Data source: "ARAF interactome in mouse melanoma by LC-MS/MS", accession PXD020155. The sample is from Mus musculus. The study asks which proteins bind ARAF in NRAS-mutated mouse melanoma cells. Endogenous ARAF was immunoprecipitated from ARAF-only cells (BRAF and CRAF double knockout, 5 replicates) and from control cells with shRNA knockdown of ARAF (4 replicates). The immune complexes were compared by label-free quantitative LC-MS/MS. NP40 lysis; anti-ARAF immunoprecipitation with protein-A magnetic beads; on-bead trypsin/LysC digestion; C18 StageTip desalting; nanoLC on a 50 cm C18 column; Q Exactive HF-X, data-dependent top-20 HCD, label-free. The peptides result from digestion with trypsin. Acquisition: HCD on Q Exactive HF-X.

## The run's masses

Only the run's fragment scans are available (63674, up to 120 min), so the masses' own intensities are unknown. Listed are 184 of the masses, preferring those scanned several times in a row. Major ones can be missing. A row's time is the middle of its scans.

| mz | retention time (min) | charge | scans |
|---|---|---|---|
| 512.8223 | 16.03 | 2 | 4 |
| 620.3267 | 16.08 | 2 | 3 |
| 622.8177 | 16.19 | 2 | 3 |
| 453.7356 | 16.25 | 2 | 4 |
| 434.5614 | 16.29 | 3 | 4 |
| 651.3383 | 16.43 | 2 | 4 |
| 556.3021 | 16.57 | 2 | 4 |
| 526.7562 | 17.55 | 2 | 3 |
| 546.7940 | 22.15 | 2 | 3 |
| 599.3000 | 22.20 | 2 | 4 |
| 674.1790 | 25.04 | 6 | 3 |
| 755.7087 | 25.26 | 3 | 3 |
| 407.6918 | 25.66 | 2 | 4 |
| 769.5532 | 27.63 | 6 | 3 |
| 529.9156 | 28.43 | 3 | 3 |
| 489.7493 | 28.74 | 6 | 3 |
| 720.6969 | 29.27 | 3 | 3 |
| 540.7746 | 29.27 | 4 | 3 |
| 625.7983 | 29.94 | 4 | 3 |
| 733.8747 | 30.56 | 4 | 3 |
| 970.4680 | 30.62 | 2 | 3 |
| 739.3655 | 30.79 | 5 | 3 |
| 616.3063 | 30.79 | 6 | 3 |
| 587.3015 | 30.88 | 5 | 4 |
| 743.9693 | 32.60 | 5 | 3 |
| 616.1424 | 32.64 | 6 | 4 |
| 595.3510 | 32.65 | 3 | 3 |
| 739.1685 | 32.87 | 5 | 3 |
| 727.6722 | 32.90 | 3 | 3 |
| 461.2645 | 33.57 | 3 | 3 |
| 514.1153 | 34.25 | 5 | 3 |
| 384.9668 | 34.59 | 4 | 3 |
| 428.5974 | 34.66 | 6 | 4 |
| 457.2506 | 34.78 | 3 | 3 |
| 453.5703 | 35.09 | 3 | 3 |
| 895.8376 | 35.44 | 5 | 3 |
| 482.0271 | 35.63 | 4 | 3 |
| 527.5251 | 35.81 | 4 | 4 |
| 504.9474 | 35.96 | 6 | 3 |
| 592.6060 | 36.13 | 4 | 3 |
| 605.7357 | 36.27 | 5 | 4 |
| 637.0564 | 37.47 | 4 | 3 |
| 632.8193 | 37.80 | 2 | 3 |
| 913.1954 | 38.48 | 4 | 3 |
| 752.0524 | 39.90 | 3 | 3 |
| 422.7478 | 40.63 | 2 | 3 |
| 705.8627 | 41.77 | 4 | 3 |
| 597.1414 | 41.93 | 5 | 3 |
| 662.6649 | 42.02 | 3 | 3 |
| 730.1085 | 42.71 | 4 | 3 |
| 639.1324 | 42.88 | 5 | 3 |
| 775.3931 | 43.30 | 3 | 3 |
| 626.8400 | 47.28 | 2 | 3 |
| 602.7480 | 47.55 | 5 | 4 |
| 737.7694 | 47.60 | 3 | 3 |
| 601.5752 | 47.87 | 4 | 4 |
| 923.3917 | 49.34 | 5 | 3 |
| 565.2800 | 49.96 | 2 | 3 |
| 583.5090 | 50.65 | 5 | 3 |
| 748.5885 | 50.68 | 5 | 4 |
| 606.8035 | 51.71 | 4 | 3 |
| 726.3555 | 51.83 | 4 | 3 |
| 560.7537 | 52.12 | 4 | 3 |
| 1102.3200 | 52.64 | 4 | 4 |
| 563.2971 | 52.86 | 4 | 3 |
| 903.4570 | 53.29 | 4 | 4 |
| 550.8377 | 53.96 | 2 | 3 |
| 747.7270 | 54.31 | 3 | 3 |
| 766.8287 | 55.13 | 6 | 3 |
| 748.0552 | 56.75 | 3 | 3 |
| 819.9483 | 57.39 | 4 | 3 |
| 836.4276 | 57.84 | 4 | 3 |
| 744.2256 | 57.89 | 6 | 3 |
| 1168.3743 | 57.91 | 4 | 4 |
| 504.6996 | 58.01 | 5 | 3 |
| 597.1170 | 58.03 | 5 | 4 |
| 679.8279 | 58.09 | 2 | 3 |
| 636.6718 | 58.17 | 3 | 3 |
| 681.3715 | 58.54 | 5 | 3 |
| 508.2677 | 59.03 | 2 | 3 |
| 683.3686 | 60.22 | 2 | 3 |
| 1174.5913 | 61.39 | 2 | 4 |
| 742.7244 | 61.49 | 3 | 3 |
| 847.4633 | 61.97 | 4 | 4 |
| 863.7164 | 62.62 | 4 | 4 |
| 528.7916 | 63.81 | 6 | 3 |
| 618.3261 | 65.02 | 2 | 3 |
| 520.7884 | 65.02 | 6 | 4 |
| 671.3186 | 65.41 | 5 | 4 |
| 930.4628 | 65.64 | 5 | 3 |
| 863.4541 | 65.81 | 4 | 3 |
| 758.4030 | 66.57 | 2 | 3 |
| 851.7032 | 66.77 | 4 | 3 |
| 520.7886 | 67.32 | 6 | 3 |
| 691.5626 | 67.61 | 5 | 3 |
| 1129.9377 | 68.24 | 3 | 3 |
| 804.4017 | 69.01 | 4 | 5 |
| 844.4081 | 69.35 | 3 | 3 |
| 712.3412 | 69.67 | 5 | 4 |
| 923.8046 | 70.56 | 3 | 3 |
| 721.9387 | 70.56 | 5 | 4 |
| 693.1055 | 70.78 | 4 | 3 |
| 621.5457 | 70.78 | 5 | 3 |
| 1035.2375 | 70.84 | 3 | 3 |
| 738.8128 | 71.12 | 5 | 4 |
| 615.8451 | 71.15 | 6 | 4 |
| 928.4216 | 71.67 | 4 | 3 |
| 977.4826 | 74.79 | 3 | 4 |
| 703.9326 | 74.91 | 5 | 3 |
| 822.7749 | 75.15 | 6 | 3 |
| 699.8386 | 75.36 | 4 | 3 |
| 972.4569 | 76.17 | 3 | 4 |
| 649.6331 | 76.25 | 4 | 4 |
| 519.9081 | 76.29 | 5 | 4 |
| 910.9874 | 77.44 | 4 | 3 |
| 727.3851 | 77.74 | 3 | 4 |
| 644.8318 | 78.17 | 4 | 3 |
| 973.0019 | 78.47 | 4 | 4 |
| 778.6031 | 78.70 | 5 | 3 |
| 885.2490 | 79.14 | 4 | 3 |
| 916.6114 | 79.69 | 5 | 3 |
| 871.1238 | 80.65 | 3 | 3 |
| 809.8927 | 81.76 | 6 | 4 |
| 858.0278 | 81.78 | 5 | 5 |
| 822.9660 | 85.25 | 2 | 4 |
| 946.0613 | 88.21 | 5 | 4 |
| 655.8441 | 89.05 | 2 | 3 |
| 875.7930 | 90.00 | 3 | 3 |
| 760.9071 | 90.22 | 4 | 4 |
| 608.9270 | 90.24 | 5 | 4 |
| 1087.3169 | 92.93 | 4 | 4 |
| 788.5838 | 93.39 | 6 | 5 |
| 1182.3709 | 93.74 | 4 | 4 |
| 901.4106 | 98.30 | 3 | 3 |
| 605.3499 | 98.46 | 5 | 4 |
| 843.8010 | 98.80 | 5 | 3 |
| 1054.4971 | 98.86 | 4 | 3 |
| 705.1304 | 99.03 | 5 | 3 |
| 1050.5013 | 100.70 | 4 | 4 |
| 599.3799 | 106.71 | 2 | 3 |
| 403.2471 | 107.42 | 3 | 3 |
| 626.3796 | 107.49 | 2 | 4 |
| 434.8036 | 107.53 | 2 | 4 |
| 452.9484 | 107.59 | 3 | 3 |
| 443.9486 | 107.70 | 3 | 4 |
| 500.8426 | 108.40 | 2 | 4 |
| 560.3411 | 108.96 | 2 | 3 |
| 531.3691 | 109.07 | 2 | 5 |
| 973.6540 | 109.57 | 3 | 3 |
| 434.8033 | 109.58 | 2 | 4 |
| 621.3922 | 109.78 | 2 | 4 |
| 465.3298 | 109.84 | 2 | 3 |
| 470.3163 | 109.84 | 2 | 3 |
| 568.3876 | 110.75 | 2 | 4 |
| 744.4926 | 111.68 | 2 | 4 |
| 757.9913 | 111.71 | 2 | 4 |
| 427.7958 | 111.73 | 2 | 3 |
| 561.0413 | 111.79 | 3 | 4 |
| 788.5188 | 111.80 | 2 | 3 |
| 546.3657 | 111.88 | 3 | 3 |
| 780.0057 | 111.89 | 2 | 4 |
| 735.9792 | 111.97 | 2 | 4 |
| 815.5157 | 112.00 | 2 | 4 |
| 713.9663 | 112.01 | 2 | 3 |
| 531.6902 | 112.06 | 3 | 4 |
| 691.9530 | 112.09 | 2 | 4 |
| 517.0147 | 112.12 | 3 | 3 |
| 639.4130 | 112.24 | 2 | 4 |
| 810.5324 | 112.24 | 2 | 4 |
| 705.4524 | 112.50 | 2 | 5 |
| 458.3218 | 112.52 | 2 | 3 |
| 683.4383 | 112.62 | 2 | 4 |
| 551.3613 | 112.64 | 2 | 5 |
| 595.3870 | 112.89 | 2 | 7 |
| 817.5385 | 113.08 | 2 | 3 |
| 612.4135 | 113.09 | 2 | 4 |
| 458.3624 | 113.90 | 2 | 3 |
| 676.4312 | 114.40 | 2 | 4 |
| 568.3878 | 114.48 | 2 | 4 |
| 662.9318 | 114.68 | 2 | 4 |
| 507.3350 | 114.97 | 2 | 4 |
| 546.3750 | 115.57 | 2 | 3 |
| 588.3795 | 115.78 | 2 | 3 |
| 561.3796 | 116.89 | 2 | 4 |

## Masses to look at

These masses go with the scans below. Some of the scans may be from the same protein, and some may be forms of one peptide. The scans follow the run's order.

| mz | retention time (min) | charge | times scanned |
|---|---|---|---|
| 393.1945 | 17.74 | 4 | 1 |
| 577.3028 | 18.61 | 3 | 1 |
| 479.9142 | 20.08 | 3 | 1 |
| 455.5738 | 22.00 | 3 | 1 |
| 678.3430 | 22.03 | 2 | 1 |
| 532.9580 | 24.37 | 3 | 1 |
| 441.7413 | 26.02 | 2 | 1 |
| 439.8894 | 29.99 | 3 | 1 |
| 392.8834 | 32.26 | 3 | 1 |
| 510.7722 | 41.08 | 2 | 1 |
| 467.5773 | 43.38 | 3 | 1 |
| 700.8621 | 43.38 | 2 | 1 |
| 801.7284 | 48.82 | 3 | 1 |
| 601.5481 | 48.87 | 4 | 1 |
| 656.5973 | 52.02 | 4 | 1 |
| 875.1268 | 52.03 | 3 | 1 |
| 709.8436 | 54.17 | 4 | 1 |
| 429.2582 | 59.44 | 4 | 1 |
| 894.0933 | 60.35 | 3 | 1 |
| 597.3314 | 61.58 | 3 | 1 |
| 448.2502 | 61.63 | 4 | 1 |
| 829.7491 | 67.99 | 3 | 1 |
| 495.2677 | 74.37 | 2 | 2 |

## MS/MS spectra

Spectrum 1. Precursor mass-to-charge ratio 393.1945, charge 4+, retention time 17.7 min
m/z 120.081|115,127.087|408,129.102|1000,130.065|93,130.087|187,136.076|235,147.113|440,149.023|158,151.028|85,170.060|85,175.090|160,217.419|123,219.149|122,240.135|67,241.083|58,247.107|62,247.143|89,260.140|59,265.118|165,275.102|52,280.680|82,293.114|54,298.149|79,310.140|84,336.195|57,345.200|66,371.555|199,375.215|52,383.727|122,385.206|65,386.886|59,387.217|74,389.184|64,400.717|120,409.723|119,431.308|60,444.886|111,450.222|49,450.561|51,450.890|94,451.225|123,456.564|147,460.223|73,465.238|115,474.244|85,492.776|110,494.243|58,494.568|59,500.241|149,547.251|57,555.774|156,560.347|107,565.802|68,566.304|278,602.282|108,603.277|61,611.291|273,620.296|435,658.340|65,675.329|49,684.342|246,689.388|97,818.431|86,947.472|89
Interpretation: QTIMEM[Oxidation]EEEKRK picked at isotope +2 (possible, 60%) or QTIM[Oxidation]EMEEEKRK picked at isotope +2 (unlikely, 35%)
Positional isomers that this scan does not fully resolve.
Ions assigned, assuming the first: 129.102 = y1-H2O; 130.087 = y1-NH3; 147.113 = y1; 280.680 = y4++; 336.195 = y5-H2O++; 345.200 = y5++; 400.717 = y6-H2O++; 409.723 = y6++; 431.308 = y3; 474.244 = b4; 560.347 = y4; 603.277 = b5; 689.388 = y5; 818.431 = y6; 947.472 = y7-H2O

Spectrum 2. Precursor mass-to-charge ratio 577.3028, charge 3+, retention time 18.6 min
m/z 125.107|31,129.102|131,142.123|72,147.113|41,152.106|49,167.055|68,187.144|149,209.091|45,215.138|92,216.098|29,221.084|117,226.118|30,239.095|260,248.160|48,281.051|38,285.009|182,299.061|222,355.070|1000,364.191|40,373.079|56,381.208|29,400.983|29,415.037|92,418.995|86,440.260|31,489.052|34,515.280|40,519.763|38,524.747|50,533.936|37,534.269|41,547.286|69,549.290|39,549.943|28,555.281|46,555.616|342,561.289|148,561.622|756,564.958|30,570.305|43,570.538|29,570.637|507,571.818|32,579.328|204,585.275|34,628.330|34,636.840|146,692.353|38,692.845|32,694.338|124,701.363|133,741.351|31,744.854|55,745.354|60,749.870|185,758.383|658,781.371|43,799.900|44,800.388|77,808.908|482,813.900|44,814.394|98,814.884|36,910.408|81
Interpretation: LTNEDSQNRQLRQK (probable, 90%)
Ions assigned: 129.102 = y1-H2O; 147.113 = y1; 187.144 = a2; 215.138 = b2; 579.328 = y9++; 628.330 = y10-NH3++; 636.840 = y10++; 692.353 = y11-H2O++; 692.845 = y11-NH3++; 701.363 = y11++; 749.870 = y12-NH3++; 758.383 = y12++; 799.900 = y13-H2O++; 800.388 = y13-NH3++; 808.908 = y13++

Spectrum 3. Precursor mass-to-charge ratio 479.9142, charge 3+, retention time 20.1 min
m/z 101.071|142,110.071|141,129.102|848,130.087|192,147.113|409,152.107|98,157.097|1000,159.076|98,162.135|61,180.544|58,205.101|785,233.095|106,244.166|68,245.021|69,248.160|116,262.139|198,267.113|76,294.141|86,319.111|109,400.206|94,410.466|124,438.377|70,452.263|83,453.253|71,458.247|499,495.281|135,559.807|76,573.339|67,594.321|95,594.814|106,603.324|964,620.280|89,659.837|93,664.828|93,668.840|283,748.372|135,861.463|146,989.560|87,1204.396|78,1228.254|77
Interpretation: TMSEKLKQTEDK (confident, 99%)
Ions assigned: 101.071 = immonium Q; 129.102 = y1-H2O; 130.087 = y1-NH3; 147.113 = y1; 205.101 = a2; 233.095 = b2; 262.139 = y2; 495.281 = y8++; 559.807 = y9++; 594.321 = y10-H2O++; 594.814 = y10-NH3++; 603.324 = y10++; 620.280 = y5; 659.837 = y11-H2O++; 668.840 = y11++; 748.372 = y6; 861.463 = y7; 989.560 = y8

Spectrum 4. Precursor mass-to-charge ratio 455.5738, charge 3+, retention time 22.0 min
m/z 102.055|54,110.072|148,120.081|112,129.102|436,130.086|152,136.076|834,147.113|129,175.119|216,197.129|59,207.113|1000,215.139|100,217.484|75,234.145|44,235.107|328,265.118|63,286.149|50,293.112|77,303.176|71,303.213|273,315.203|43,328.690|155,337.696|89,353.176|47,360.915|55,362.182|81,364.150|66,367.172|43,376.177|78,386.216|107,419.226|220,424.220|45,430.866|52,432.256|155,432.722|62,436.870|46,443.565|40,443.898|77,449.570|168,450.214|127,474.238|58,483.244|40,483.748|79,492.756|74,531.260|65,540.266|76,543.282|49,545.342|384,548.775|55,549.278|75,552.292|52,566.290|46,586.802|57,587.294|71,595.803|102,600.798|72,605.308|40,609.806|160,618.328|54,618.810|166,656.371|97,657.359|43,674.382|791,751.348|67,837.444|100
Interpretation: ELERYRHFSK (confident, 99%)
Ions assigned: 102.055 = a1; 110.072 = immonium H; 120.081 = immonium F; 129.102 = y1-H2O; 130.086 = y1-NH3; 136.076 = immonium Y; 147.113 = y1; 207.113 = internal-FS-CO; 215.139 = a2; 234.145 = y2; 235.107 = internal-FS; 286.149 = internal-ER; 328.690 = y5-H2O++; 337.696 = y5++; 419.226 = y6++; 424.220 = b6++; 449.570 = p-H2O+++; 483.748 = b7-H2O++; 492.756 = b7++; 566.290 = b8++; 600.798 = b9-H2O++; 609.806 = b9++; 618.328 = y9++; 656.371 = y5-H2O; 657.359 = y5-NH3; 674.382 = y5; 837.444 = y6

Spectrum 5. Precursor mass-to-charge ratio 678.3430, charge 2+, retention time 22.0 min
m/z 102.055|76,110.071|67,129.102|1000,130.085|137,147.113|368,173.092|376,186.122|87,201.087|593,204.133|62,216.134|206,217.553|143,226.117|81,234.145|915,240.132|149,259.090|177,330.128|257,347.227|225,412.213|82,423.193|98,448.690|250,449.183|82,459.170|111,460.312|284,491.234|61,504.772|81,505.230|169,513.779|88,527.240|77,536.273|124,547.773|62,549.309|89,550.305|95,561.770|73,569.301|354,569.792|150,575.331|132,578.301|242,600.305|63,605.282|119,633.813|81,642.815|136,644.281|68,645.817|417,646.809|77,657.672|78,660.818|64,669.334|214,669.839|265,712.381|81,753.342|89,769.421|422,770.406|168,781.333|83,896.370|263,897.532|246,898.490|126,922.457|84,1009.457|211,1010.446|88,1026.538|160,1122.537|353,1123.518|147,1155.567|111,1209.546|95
Interpretation: AEEEKGHDLLSK (confident, 99%)
Ions assigned: 102.055 = immonium E; 110.071 = immonium H; 129.102 = y1-H2O; 130.085 = y1-NH3; 147.113 = y1; 173.092 = a2; 186.122 = internal-KG; 201.087 = b2; 216.134 = y2-H2O; 234.145 = y2; 259.090 = internal-EE; 330.128 = b3; 347.227 = y3; 448.690 = b8++; 459.170 = b4; 460.312 = y4; 504.772 = y9-H2O++; 505.230 = b9++; 513.779 = y9++; 561.770 = b10++; 569.301 = y10-H2O++; 569.792 = y10-NH3++; 575.331 = y5; 578.301 = y10++; 605.282 = b11++; 633.813 = y11-H2O++; 642.815 = y11++; 644.281 = b6; 669.334 = p-H2O++; 669.839 = p-NH3++; 769.421 = y7; 781.333 = b7; 896.370 = b8; 897.532 = y8; 1009.457 = b9; 1026.538 = y9; 1122.537 = b10

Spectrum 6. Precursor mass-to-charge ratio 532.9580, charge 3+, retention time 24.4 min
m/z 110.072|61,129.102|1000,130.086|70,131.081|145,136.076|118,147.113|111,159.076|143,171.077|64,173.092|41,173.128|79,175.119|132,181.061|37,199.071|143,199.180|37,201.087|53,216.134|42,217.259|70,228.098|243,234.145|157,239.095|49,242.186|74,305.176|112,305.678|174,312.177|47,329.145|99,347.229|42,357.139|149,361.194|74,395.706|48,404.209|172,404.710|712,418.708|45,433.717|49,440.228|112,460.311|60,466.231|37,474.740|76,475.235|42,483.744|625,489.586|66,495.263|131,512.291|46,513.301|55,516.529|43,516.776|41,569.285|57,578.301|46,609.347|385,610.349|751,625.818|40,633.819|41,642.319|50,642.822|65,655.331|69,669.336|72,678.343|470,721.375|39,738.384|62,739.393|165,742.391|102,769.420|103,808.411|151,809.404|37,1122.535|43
Relative to scan 5, the neutral mass is about 241.18 Da heavier. The peaks in common include scan 5's y1, y2, y3, y4, y7, y10++ and y11++. Moved by the same mass, divided by the ion's charge: scan 5's b8++ to 569.285 (b10++ here), b9++ to 625.818 (b11++ here).
Interpretation: LKAEEEKGHDLLSK (confident, 99%)
Ions assigned: 110.072 = immonium H; 129.102 = y1-H2O; 130.086 = y1-NH3; 147.113 = y1; 216.134 = y2-H2O; 234.145 = y2; 242.186 = b2; 347.229 = y3; 460.311 = y4; 495.263 = y13+++; 569.285 = b10++; 578.301 = y10++; 625.818 = b11++; 633.819 = y11-H2O++; 642.822 = y11++; 669.336 = y12-H2O++; 678.343 = y12++; 742.391 = y13++; 769.420 = y7

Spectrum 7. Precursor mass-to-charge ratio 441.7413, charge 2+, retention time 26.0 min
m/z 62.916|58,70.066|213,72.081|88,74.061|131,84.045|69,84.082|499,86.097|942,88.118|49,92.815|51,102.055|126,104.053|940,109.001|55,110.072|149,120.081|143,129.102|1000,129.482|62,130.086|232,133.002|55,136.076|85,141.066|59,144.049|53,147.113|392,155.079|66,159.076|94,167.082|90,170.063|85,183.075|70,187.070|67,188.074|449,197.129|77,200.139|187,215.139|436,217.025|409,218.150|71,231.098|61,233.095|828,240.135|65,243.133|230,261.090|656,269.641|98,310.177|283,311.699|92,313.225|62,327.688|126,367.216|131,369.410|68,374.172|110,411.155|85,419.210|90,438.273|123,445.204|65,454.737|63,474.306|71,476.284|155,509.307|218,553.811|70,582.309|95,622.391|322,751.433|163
Interpretation: MELAKYK (confident, 99%)
Ions assigned: 84.045 = immonium E-H2O; 84.082 = immonium K-NH3; 86.097 = immonium L/I; 102.055 = immonium E; 104.053 = immonium M; 129.102 = y1-H2O; 130.086 = y1-NH3; 136.076 = immonium Y; 147.113 = y1; 200.139 = internal-AK; 215.139 = internal-EL-CO; 233.095 = a2; 243.133 = internal-EL; 261.090 = b2; 310.177 = y2; 311.699 = y5++; 313.225 = internal-LAK; 367.216 = y6-H2O++; 374.172 = b3; 438.273 = y3; 476.284 = internal-LAKY; 509.307 = y4; 622.391 = y5; 751.433 = y6

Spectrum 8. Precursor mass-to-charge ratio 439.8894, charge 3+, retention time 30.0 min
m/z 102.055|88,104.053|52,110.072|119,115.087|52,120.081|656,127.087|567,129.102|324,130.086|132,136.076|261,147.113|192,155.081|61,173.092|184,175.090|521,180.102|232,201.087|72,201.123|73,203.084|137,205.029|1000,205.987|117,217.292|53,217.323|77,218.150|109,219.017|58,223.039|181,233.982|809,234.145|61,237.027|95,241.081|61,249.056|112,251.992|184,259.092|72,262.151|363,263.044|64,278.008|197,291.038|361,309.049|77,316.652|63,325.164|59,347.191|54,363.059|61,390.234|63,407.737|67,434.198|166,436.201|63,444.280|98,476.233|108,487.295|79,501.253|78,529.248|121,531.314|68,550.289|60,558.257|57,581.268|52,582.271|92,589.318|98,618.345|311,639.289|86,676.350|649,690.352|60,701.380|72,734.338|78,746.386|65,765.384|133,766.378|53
Interpretation: AEEELQDIKDK (probable, 90%)
Ions assigned: 102.055 = immonium E; 129.102 = y1-H2O; 130.086 = y1-NH3; 147.113 = y1; 173.092 = a2; 201.087 = b2; 390.234 = y3; 550.289 = y9-H2O++; 618.345 = y5
Probably co-isolated: AMSLEEAK (2+, m/z 439.72): 203.084 = b2; 218.150 = y2; 347.191 = y3; 476.233 = y4; 589.318 = y5; 676.350 = y6

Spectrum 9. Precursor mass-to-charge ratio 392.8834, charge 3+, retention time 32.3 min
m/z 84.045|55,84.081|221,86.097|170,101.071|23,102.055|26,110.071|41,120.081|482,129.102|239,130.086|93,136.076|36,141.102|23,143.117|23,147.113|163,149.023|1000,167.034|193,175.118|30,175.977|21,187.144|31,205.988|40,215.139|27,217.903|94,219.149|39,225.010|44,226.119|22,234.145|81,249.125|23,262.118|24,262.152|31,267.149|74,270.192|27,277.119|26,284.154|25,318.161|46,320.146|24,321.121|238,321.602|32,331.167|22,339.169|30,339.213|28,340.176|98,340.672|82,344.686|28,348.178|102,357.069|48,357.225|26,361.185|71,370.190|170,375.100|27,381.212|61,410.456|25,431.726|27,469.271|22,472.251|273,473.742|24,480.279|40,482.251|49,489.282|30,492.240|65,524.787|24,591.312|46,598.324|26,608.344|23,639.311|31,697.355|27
Interpretation: RISDPQVFSK (confident, 99%)
Ions assigned: 84.045 = immonium Q-NH3; 84.081 = immonium K-NH3; 86.097 = immonium L/I; 101.071 = immonium Q; 120.081 = immonium F; 129.102 = y1-H2O; 130.086 = y1-NH3; 147.113 = y1; 234.145 = y2; 270.192 = b2; 339.213 = b3-H2O; 340.176 = b6-H2O++; 340.672 = b6-NH3++; 344.686 = y6-NH3++; 357.225 = b3; 381.212 = y3; 472.251 = b4; 480.279 = y4; 591.312 = y5-NH3; 608.344 = y5; 697.355 = b6

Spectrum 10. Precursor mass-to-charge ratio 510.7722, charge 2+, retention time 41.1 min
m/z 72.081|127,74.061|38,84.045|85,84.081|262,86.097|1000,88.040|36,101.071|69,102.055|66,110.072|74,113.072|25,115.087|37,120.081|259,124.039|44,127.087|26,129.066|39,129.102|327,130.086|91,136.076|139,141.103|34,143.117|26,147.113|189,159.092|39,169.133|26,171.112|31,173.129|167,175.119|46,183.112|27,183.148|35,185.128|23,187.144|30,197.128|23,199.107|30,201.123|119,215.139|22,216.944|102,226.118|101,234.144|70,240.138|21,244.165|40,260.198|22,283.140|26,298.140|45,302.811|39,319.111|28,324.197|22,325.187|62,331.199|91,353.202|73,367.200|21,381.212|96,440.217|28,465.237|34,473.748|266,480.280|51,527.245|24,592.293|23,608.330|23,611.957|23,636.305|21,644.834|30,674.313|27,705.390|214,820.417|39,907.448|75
Relative to scan 9, this peptide measures about 156.10 Da lighter. Recurring here: that scan's y1, y2, y3 and y4. Moved by the same mass: that scan's b3 to 201.123 (b2 here).
Interpretation: ISDPQVFSK (confident, 99%)
Ions assigned: 72.081 = immonium V; 84.045 = immonium Q-NH3; 84.081 = immonium K-NH3; 86.097 = immonium L/I; 88.040 = immonium D; 101.071 = immonium Q; 120.081 = immonium F; 129.102 = y1-H2O; 130.086 = y1-NH3; 147.113 = y1; 173.129 = a2; 183.112 = b2-H2O; 201.123 = b2; 226.118 = internal-PQ; 234.144 = y2; 298.140 = b3-H2O; 325.187 = internal-PQV; 353.202 = y6++; 381.212 = y3; 480.280 = y4; 705.390 = y6; 820.417 = y7; 907.448 = y8

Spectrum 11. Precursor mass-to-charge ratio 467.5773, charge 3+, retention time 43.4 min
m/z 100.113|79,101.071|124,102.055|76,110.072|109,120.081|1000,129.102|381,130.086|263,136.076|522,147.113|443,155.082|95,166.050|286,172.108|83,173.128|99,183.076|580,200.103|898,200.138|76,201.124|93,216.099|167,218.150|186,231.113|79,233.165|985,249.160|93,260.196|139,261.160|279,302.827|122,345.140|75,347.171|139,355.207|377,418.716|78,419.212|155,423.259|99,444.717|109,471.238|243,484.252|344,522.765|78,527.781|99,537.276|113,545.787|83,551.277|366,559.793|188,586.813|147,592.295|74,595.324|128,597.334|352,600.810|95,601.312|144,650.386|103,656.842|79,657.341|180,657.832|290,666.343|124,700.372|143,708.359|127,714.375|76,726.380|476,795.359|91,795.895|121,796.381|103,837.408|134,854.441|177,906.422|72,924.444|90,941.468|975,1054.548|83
Interpretation: AQFLSQELEHAK (confident, 99%)
Ions assigned: 101.071 = immonium Q; 102.055 = immonium E; 110.072 = immonium H; 120.081 = immonium F; 129.102 = y1-H2O; 130.086 = y1-NH3; 147.113 = y1; 172.108 = a2; 183.076 = b2-NH3; 200.103 = b2; 200.138 = y2-H2O; 201.124 = y2-NH3; 216.099 = internal-SQ; 218.150 = y2; 233.165 = internal-FL-CO; 261.160 = internal-FL; 345.140 = internal-SQE; 347.171 = b3; 355.207 = y3; 418.716 = y7-H2O++; 419.212 = y7-NH3++; 471.238 = y8++; 484.252 = y4; 527.781 = y9++; 592.295 = b10++; 597.334 = y5; 601.312 = y10++; 657.341 = b6-H2O; 726.380 = y6; 837.408 = y7-NH3; 854.441 = y7; 924.444 = y8-NH3; 941.468 = y8; 1054.548 = y9

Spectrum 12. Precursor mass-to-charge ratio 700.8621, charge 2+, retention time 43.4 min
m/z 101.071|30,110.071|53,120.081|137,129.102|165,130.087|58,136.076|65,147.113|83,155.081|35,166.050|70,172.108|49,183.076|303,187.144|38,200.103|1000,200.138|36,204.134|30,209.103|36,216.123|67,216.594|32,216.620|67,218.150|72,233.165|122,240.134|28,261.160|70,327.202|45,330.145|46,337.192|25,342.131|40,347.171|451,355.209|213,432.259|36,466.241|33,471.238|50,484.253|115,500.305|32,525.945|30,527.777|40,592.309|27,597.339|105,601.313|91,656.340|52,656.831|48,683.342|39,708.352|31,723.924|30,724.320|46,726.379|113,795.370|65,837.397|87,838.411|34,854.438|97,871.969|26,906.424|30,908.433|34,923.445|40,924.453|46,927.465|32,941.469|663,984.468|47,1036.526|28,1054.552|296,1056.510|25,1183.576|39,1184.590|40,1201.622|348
The same neutral mass as scan 11, at another charge and at about the same time. The peaks in common include that scan's y5, y6, y7, y8, y8++, y9, y9++ and y10++.
Interpretation: AQFLSQELEHAK (confident, 99%)
Ions assigned: 101.071 = immonium Q; 110.071 = immonium H; 120.081 = immonium F; 129.102 = y1-H2O; 130.087 = y1-NH3; 147.113 = y1; 172.108 = a2; 183.076 = b2-NH3; 200.103 = b2; 200.138 = y2-H2O; 209.103 = internal-HA; 218.150 = y2; 233.165 = internal-FL-CO; 261.160 = internal-FL; 330.145 = b3-NH3; 347.171 = b3; 355.209 = y3; 466.241 = y4-H2O; 471.238 = y8++; 484.253 = y4; 527.777 = y9++; 592.309 = y10-H2O++; 597.339 = y5; 601.313 = y10++; 656.340 = y11-H2O++; 656.831 = y11-NH3++; 726.379 = y6; 854.438 = y7; 941.469 = y8; 1054.552 = y9; 1183.576 = b10; 1184.590 = y10-NH3; 1201.622 = y10

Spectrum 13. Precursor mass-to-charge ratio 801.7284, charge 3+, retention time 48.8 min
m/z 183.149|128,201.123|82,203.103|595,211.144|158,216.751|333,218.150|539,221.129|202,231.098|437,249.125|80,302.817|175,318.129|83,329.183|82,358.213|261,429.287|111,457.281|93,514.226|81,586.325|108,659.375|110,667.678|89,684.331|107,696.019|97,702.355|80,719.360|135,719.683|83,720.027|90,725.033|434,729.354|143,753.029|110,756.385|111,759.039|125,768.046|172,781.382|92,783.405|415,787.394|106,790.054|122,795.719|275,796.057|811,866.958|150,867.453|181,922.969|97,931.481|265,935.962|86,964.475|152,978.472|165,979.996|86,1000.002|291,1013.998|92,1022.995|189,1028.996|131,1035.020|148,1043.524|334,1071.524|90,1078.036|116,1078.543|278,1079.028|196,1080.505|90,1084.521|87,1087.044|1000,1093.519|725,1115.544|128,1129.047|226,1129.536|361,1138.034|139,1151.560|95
Interpretation: TESSHEQWLFRRLQEEEAK (confident, 99%)
Ions assigned: 201.123 = y2-NH3; 203.103 = a2; 218.150 = y2; 231.098 = b2; 318.129 = b3; 329.183 = y3-H2O; 696.019 = y16+++; 725.033 = y17+++; 768.046 = y18+++; 795.719 = p-H2O+++; 796.057 = p-NH3+++; 866.958 = y13++; 867.453 = y13++ isotope; 922.969 = y14-NH3++; 931.481 = y14++; 964.475 = b15++; 1000.002 = y15++; 1028.996 = b16++; 1035.020 = y16-NH3++; 1043.524 = y16++; 1078.036 = y17-H2O++; 1078.543 = y17-NH3++; 1084.521 = b17-H2O++; 1087.044 = y17++; 1093.519 = b17++; 1129.047 = b18++; 1151.560 = y18++

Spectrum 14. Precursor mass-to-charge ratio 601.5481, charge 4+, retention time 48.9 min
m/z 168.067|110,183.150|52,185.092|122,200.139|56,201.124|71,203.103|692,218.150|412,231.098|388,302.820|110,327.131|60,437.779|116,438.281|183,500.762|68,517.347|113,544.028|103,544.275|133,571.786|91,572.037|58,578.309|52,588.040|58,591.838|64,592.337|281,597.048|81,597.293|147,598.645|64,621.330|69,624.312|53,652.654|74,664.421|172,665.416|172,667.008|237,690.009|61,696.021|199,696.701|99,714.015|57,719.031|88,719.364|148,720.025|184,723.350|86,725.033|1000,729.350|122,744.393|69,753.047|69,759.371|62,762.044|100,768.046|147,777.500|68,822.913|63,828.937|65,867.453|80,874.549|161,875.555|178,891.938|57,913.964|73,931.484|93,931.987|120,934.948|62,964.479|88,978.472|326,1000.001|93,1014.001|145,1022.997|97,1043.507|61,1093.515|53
The same neutral mass as scan 13, at another charge and at about the same time. Shared peaks include that scan's b15++, b17++, y2, y14++, y15++, y16+++, y17+++ and y18+++.
Interpretation: TESSHEQWLFRRLQEEEAK (probable, 90%)
Ions assigned: 200.139 = y2-H2O; 201.124 = y2-NH3; 203.103 = a2; 218.150 = y2; 231.098 = b2; 327.131 = b6-H2O++; 544.028 = y17++++; 544.275 = y17++++ isotope; 578.309 = y13+++; 597.048 = p-H2O++++; 597.293 = p-NH3++++; 621.330 = y14+++; 667.008 = y15+++; 696.021 = y16+++; 725.033 = y17+++; 729.350 = b17+++; 768.046 = y18+++; 931.484 = y14++; 931.987 = y14++ isotope; 964.479 = b15++; 1000.001 = y15++; 1093.515 = b17++

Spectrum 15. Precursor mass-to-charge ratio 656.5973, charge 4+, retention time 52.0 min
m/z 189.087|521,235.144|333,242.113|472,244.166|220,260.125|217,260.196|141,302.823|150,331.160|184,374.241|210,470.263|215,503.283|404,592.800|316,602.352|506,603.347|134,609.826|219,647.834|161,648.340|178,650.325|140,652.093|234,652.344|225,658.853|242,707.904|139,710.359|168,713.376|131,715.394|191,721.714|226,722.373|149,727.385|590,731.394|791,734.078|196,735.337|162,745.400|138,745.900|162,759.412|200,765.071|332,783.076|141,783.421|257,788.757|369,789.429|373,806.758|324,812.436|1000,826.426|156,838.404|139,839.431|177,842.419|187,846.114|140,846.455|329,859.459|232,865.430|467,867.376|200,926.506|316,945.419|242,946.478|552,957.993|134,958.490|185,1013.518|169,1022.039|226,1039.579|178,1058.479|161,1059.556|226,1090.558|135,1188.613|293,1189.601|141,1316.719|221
Interpretation: STAALHQENNKIKELSQEVENLK (confident, 99%)
Ions assigned: 189.087 = b2; 242.113 = b3-H2O; 260.125 = b3; 260.196 = y2; 331.160 = b4; 374.241 = y3; 503.283 = y4; 602.352 = y5; 652.093 = p-H2O++++; 652.344 = p-NH3++++; 658.853 = y11++; 713.376 = y6-H2O; 715.394 = y12++; 727.385 = y18+++; 731.394 = y6; 765.071 = y19+++; 788.757 = y20+++; 812.436 = y21+++; 826.426 = b22+++; 838.404 = b8; 842.419 = y7-NH3; 846.114 = y22+++; 846.455 = y22+++ isotope; 859.459 = y7; 946.478 = y8; 957.993 = y16++; 958.490 = y16++ isotope; 1013.518 = y17-NH3++; 1022.039 = y17++; 1059.556 = y9; 1090.558 = y18++; 1188.613 = y10; 1316.719 = y11

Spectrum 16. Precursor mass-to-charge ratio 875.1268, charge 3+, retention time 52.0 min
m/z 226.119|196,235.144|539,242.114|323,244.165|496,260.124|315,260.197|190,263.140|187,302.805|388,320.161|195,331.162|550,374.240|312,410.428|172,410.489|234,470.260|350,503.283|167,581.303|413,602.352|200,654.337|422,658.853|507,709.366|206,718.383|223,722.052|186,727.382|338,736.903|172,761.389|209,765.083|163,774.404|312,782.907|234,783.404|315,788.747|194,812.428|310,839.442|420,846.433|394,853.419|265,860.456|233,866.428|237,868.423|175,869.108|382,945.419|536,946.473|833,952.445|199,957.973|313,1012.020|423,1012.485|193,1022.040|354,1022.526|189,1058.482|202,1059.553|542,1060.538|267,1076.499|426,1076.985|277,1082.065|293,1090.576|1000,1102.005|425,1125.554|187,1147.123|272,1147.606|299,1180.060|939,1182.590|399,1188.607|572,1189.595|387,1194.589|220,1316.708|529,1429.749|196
The same neutral mass as scan 15, in a different charge state and at about the same time. Shared peaks include that scan's y8, y9, y10, y11, y11++, y17++, y18++ and y21+++.
Interpretation: STAALHQENNKIKELSQEVENLK (confident, 99%)
Ions assigned: 242.114 = b3-H2O; 260.124 = b3; 260.197 = y2; 331.162 = b4; 374.240 = y3; 503.283 = y4; 581.303 = b6; 602.352 = y5; 654.337 = b12++; 658.853 = y11++; 709.366 = b7; 718.383 = b13++; 774.404 = b14-NH3++; 782.907 = b14++; 783.404 = b14++ isotope; 812.428 = y21+++; 839.442 = b15++; 869.108 = p-H2O+++; 946.473 = y8; 952.445 = b9; 1022.040 = y17++; 1059.553 = y9; 1082.065 = y18-NH3++; 1090.576 = y18++; 1125.554 = b20++; 1147.123 = y19++; 1182.590 = b21++; 1188.607 = y10; 1194.589 = b11; 1316.708 = y11

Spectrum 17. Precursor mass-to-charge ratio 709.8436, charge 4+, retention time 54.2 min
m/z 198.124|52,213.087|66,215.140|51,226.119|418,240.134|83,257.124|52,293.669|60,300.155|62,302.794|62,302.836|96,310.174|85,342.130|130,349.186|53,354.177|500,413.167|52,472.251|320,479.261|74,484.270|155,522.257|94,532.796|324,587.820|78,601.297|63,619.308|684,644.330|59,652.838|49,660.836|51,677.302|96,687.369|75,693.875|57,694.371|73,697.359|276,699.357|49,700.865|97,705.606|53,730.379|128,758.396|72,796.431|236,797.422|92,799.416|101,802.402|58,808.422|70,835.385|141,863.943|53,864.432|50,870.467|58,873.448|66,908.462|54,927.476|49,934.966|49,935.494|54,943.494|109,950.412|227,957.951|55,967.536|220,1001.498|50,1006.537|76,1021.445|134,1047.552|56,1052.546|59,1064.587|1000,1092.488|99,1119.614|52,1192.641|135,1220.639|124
Interpretation: RISDPQVFSKEVQTEAADSEPPDYK (confident, 99%)
Ions assigned: 310.174 = y2; 349.186 = b6++; 472.251 = b4; 522.257 = y4; 601.297 = y5-H2O; 619.308 = y5; 644.330 = b11++; 693.875 = b12++; 694.371 = b12++ isotope; 697.359 = b6; 796.431 = b7; 799.416 = b14-H2O++; 808.422 = b14++; 835.385 = y7; 863.943 = b15-H2O++; 864.432 = b15-NH3++; 908.462 = b16++; 934.966 = b17-H2O++; 943.494 = b8; 950.412 = y8; 1001.498 = b18++; 1021.445 = y9; 1092.488 = y10

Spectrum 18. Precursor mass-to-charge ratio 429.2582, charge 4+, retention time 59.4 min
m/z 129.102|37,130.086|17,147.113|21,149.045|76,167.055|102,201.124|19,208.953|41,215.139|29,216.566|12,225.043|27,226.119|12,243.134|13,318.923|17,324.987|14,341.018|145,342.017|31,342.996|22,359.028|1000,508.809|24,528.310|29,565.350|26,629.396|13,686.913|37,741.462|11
Interpretation: LEVDKLSVRITALEK (probable, 90%)
Ions assigned: 129.102 = y1-H2O; 130.086 = y1-NH3; 147.113 = y1; 215.139 = a2; 243.134 = b2; 508.809 = y9++; 565.350 = y10++; 629.396 = y11++; 686.913 = y12++

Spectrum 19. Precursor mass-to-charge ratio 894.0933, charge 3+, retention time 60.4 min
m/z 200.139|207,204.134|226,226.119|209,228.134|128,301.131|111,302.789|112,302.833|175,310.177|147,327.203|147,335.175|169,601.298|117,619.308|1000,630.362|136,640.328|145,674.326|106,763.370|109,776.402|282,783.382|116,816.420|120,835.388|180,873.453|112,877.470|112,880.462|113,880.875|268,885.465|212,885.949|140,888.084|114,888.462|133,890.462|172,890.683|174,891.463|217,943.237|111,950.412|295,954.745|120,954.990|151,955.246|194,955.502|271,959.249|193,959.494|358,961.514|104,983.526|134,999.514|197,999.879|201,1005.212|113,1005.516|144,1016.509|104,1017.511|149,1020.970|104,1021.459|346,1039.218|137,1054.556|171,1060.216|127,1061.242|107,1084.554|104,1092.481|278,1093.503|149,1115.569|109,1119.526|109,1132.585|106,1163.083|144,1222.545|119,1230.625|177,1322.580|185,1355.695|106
Relative to scan 17, the neutral mass is about 156.09 Da lighter. Recurring here: scan 17's y2, y5, y7, y8, y9 and y10.
Interpretation: ISDPQVFSKEVQTEAADSEPPDYK (probable, 90%)
Ions assigned: 310.177 = y2; 601.298 = y5-H2O; 619.308 = y5; 640.328 = b6; 835.388 = y7; 888.084 = p-H2O+++; 950.412 = y8; 1020.970 = y18++; 1021.459 = y9; 1092.481 = y10; 1119.526 = b21-H2O++; 1230.625 = b11; 1322.580 = y12

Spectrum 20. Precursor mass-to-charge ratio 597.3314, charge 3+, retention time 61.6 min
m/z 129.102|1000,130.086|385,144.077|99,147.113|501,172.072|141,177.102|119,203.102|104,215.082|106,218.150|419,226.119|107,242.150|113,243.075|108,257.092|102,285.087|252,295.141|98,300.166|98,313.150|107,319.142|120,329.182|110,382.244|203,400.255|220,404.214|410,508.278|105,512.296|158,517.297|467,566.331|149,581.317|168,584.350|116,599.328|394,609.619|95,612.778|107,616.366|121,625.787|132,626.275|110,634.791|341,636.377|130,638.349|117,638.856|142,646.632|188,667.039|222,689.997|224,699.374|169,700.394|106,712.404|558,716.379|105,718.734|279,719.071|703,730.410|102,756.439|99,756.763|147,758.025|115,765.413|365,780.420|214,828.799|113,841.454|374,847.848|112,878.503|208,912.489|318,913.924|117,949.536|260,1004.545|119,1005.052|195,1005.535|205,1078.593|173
Interpretation: NRLQSLEAIEKDFVK (confident, 99%)
Ions assigned: 129.102 = y1-H2O; 130.086 = y1-NH3; 147.113 = y1; 300.166 = b5++; 329.182 = internal-LQS; 508.278 = y4; 512.296 = b4; 581.317 = b5-H2O; 599.328 = b5; 636.377 = y5; 699.374 = b12++; 712.404 = b6; 765.413 = y6; 841.454 = b7; 878.503 = y7; 912.489 = b8; 949.536 = y8; 1078.593 = y9

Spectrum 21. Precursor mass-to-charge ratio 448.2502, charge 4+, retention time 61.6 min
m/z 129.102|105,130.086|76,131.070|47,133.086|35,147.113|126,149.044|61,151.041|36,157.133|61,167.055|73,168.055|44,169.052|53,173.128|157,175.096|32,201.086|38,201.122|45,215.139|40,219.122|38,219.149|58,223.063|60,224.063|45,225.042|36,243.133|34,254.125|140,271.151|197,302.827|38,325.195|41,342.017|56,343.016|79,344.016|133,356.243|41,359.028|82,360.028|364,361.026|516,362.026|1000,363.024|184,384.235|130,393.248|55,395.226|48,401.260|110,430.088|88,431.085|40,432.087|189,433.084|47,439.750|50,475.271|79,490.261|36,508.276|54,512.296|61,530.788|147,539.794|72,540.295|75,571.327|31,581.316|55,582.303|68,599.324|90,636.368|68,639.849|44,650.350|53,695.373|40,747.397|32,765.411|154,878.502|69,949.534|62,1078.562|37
The same neutral mass as scan 20, at another charge and at about the same time. The peaks in common include scan 20's b4, b5, y1, y4, y5, y6, y7 and y8.
Interpretation: NRLQSLEAIEKDFVK (confident, 99%)
Ions assigned: 129.102 = y1-H2O; 130.086 = y1-NH3; 147.113 = y1; 254.125 = b2-NH3; 271.151 = b2; 356.243 = a3; 384.235 = b3; 393.248 = y3; 439.750 = y7++; 475.271 = y8++; 490.261 = y4-H2O; 508.276 = y4; 512.296 = b4; 530.788 = y9-H2O++; 539.794 = y9++; 540.295 = y9++ isotope; 571.327 = a5; 581.316 = b5-H2O; 582.303 = b5-NH3; 599.324 = b5; 636.368 = y5; 639.849 = y11++; 695.373 = b6-NH3; 747.397 = y6-H2O; 765.411 = y6; 878.502 = y7; 949.534 = y8; 1078.562 = y9

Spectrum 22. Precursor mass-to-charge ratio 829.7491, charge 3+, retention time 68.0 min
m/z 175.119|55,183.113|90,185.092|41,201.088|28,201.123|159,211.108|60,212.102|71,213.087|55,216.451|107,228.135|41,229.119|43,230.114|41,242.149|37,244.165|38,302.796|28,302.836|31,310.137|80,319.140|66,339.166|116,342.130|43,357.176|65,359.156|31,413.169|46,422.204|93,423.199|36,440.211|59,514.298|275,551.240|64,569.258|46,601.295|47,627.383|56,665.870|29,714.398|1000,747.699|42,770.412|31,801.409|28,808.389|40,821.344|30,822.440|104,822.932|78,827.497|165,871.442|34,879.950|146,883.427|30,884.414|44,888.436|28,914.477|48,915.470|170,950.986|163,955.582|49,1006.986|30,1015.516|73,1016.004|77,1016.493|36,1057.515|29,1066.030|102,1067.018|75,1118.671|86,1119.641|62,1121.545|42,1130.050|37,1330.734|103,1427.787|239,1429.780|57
Interpretation: EVQTEAADSEPPDYKSLIPLER (confident, 99%)
Ions assigned: 175.119 = y1; 185.092 = internal-PD-CO; 201.088 = internal-EA; 201.123 = a2; 211.108 = b2-H2O; 212.102 = internal-QT-H2O; 213.087 = internal-PD; 228.135 = internal-VQ; 229.119 = b2; 230.114 = internal-QT; 310.137 = internal-PPD; 339.166 = b3-H2O; 357.176 = b3; 359.156 = internal-QTE; 440.211 = b4-H2O; 514.298 = y4; 569.258 = b5-H2O; 601.295 = internal-PPDYK; 627.383 = y5; 665.870 = y11++; 714.398 = y12++; 770.412 = y13-NH3++; 822.440 = y14++; 827.497 = y7; 871.442 = y15-NH3++; 879.950 = y15++; 915.470 = y16++; 950.986 = y17++; 955.582 = y8; 1006.986 = y18-NH3++; 1015.516 = y18++; 1057.515 = y19-NH3++; 1066.030 = y19++; 1121.545 = y20-NH3++; 1130.050 = y20++; 1330.734 = y11; 1427.787 = y12

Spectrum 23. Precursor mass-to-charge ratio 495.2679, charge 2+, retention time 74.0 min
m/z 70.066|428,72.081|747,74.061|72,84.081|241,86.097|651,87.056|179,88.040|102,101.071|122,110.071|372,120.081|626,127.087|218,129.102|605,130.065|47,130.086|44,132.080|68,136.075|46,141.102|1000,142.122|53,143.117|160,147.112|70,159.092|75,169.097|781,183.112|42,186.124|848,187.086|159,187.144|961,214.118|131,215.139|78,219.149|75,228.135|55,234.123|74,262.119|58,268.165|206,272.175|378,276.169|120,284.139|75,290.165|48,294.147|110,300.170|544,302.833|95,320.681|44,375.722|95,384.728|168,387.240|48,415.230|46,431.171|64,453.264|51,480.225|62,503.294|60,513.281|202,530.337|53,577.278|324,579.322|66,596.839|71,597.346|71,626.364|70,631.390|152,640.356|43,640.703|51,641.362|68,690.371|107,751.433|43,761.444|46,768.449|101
Interpretation: LWIPWM[Oxidation]K (confident, 99%)
Ions assigned: 70.066 = immonium P; 84.081 = immonium K-NH3; 86.097 = immonium L/I; 129.102 = y1-H2O; 130.086 = y1-NH3; 147.112 = y1; 159.092 = immonium W; 272.175 = a2; 294.147 = y2; 300.170 = b2; 431.171 = internal-PWM[Oxidation]; 480.225 = y3; 513.281 = y4-CH4SO; 577.278 = y4; 626.364 = y5-CH4SO

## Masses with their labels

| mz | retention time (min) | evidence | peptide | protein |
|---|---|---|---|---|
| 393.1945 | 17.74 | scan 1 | QTIMEM[Oxidation]EEEKRK picked at isotope +2 (site uncertain) | Filip1l |
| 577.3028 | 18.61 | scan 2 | LTNEDSQNRQLRQK | Filip1l |
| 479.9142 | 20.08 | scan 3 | TMSEKLKQTEDK | Filip1l |
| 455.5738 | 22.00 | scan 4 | ELERYRHFSK | Filip1l |
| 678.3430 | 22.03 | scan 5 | AEEEKGHDLLSK | Filip1l |
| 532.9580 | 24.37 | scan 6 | LKAEEEKGHDLLSK | Filip1l |
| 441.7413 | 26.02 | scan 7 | MELAKYK | Filip1l |
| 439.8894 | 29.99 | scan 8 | AEEELQDIKDK | Filip1l |
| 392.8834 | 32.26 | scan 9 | RISDPQVFSK | Filip1l |
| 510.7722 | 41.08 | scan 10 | ISDPQVFSK | Filip1l |
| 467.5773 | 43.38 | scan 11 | AQFLSQELEHAK | Filip1l |
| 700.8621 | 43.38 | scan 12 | AQFLSQELEHAK | Filip1l |
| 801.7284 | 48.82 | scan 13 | TESSHEQWLFRRLQEEEAK | Filip1l |
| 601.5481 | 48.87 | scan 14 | TESSHEQWLFRRLQEEEAK | Filip1l |
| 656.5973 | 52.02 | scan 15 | STAALHQENNKIKELSQEVENLK | Filip1l |
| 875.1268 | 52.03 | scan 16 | STAALHQENNKIKELSQEVENLK | Filip1l |
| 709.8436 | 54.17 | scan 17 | RISDPQVFSKEVQTEAADSEPPDYK | Filip1l |
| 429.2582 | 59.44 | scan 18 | LEVDKLSVRITALEK | Filip1l |
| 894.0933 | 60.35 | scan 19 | ISDPQVFSKEVQTEAADSEPPDYK | Filip1l |
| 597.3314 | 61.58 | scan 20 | NRLQSLEAIEKDFVK | Filip1l |
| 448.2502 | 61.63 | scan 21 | NRLQSLEAIEKDFVK | Filip1l |
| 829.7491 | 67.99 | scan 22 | EVQTEAADSEPPDYKSLIPLER | Filip1l |
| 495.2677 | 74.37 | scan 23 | LWIPWM[Oxidation]K | Filip1l |

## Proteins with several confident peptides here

- Scans 1, 2, 3, 4, 5, 6, 7, 8, 9, 10, 11, 12, 13, 14, 15, 16, 17, 18, 19, 20, 21, 22 and 23: 19 peptides of Filamin A-interacting protein 1-like (Filip1l, Q6P6L0). These scans cover residues 168-179, 311-324, 345-355, 413-427, 504-515, 569-582, 588-602, 612-634, 668-686, 691-709, 768-777, 787-818 and 859-865 of its 1131 residues.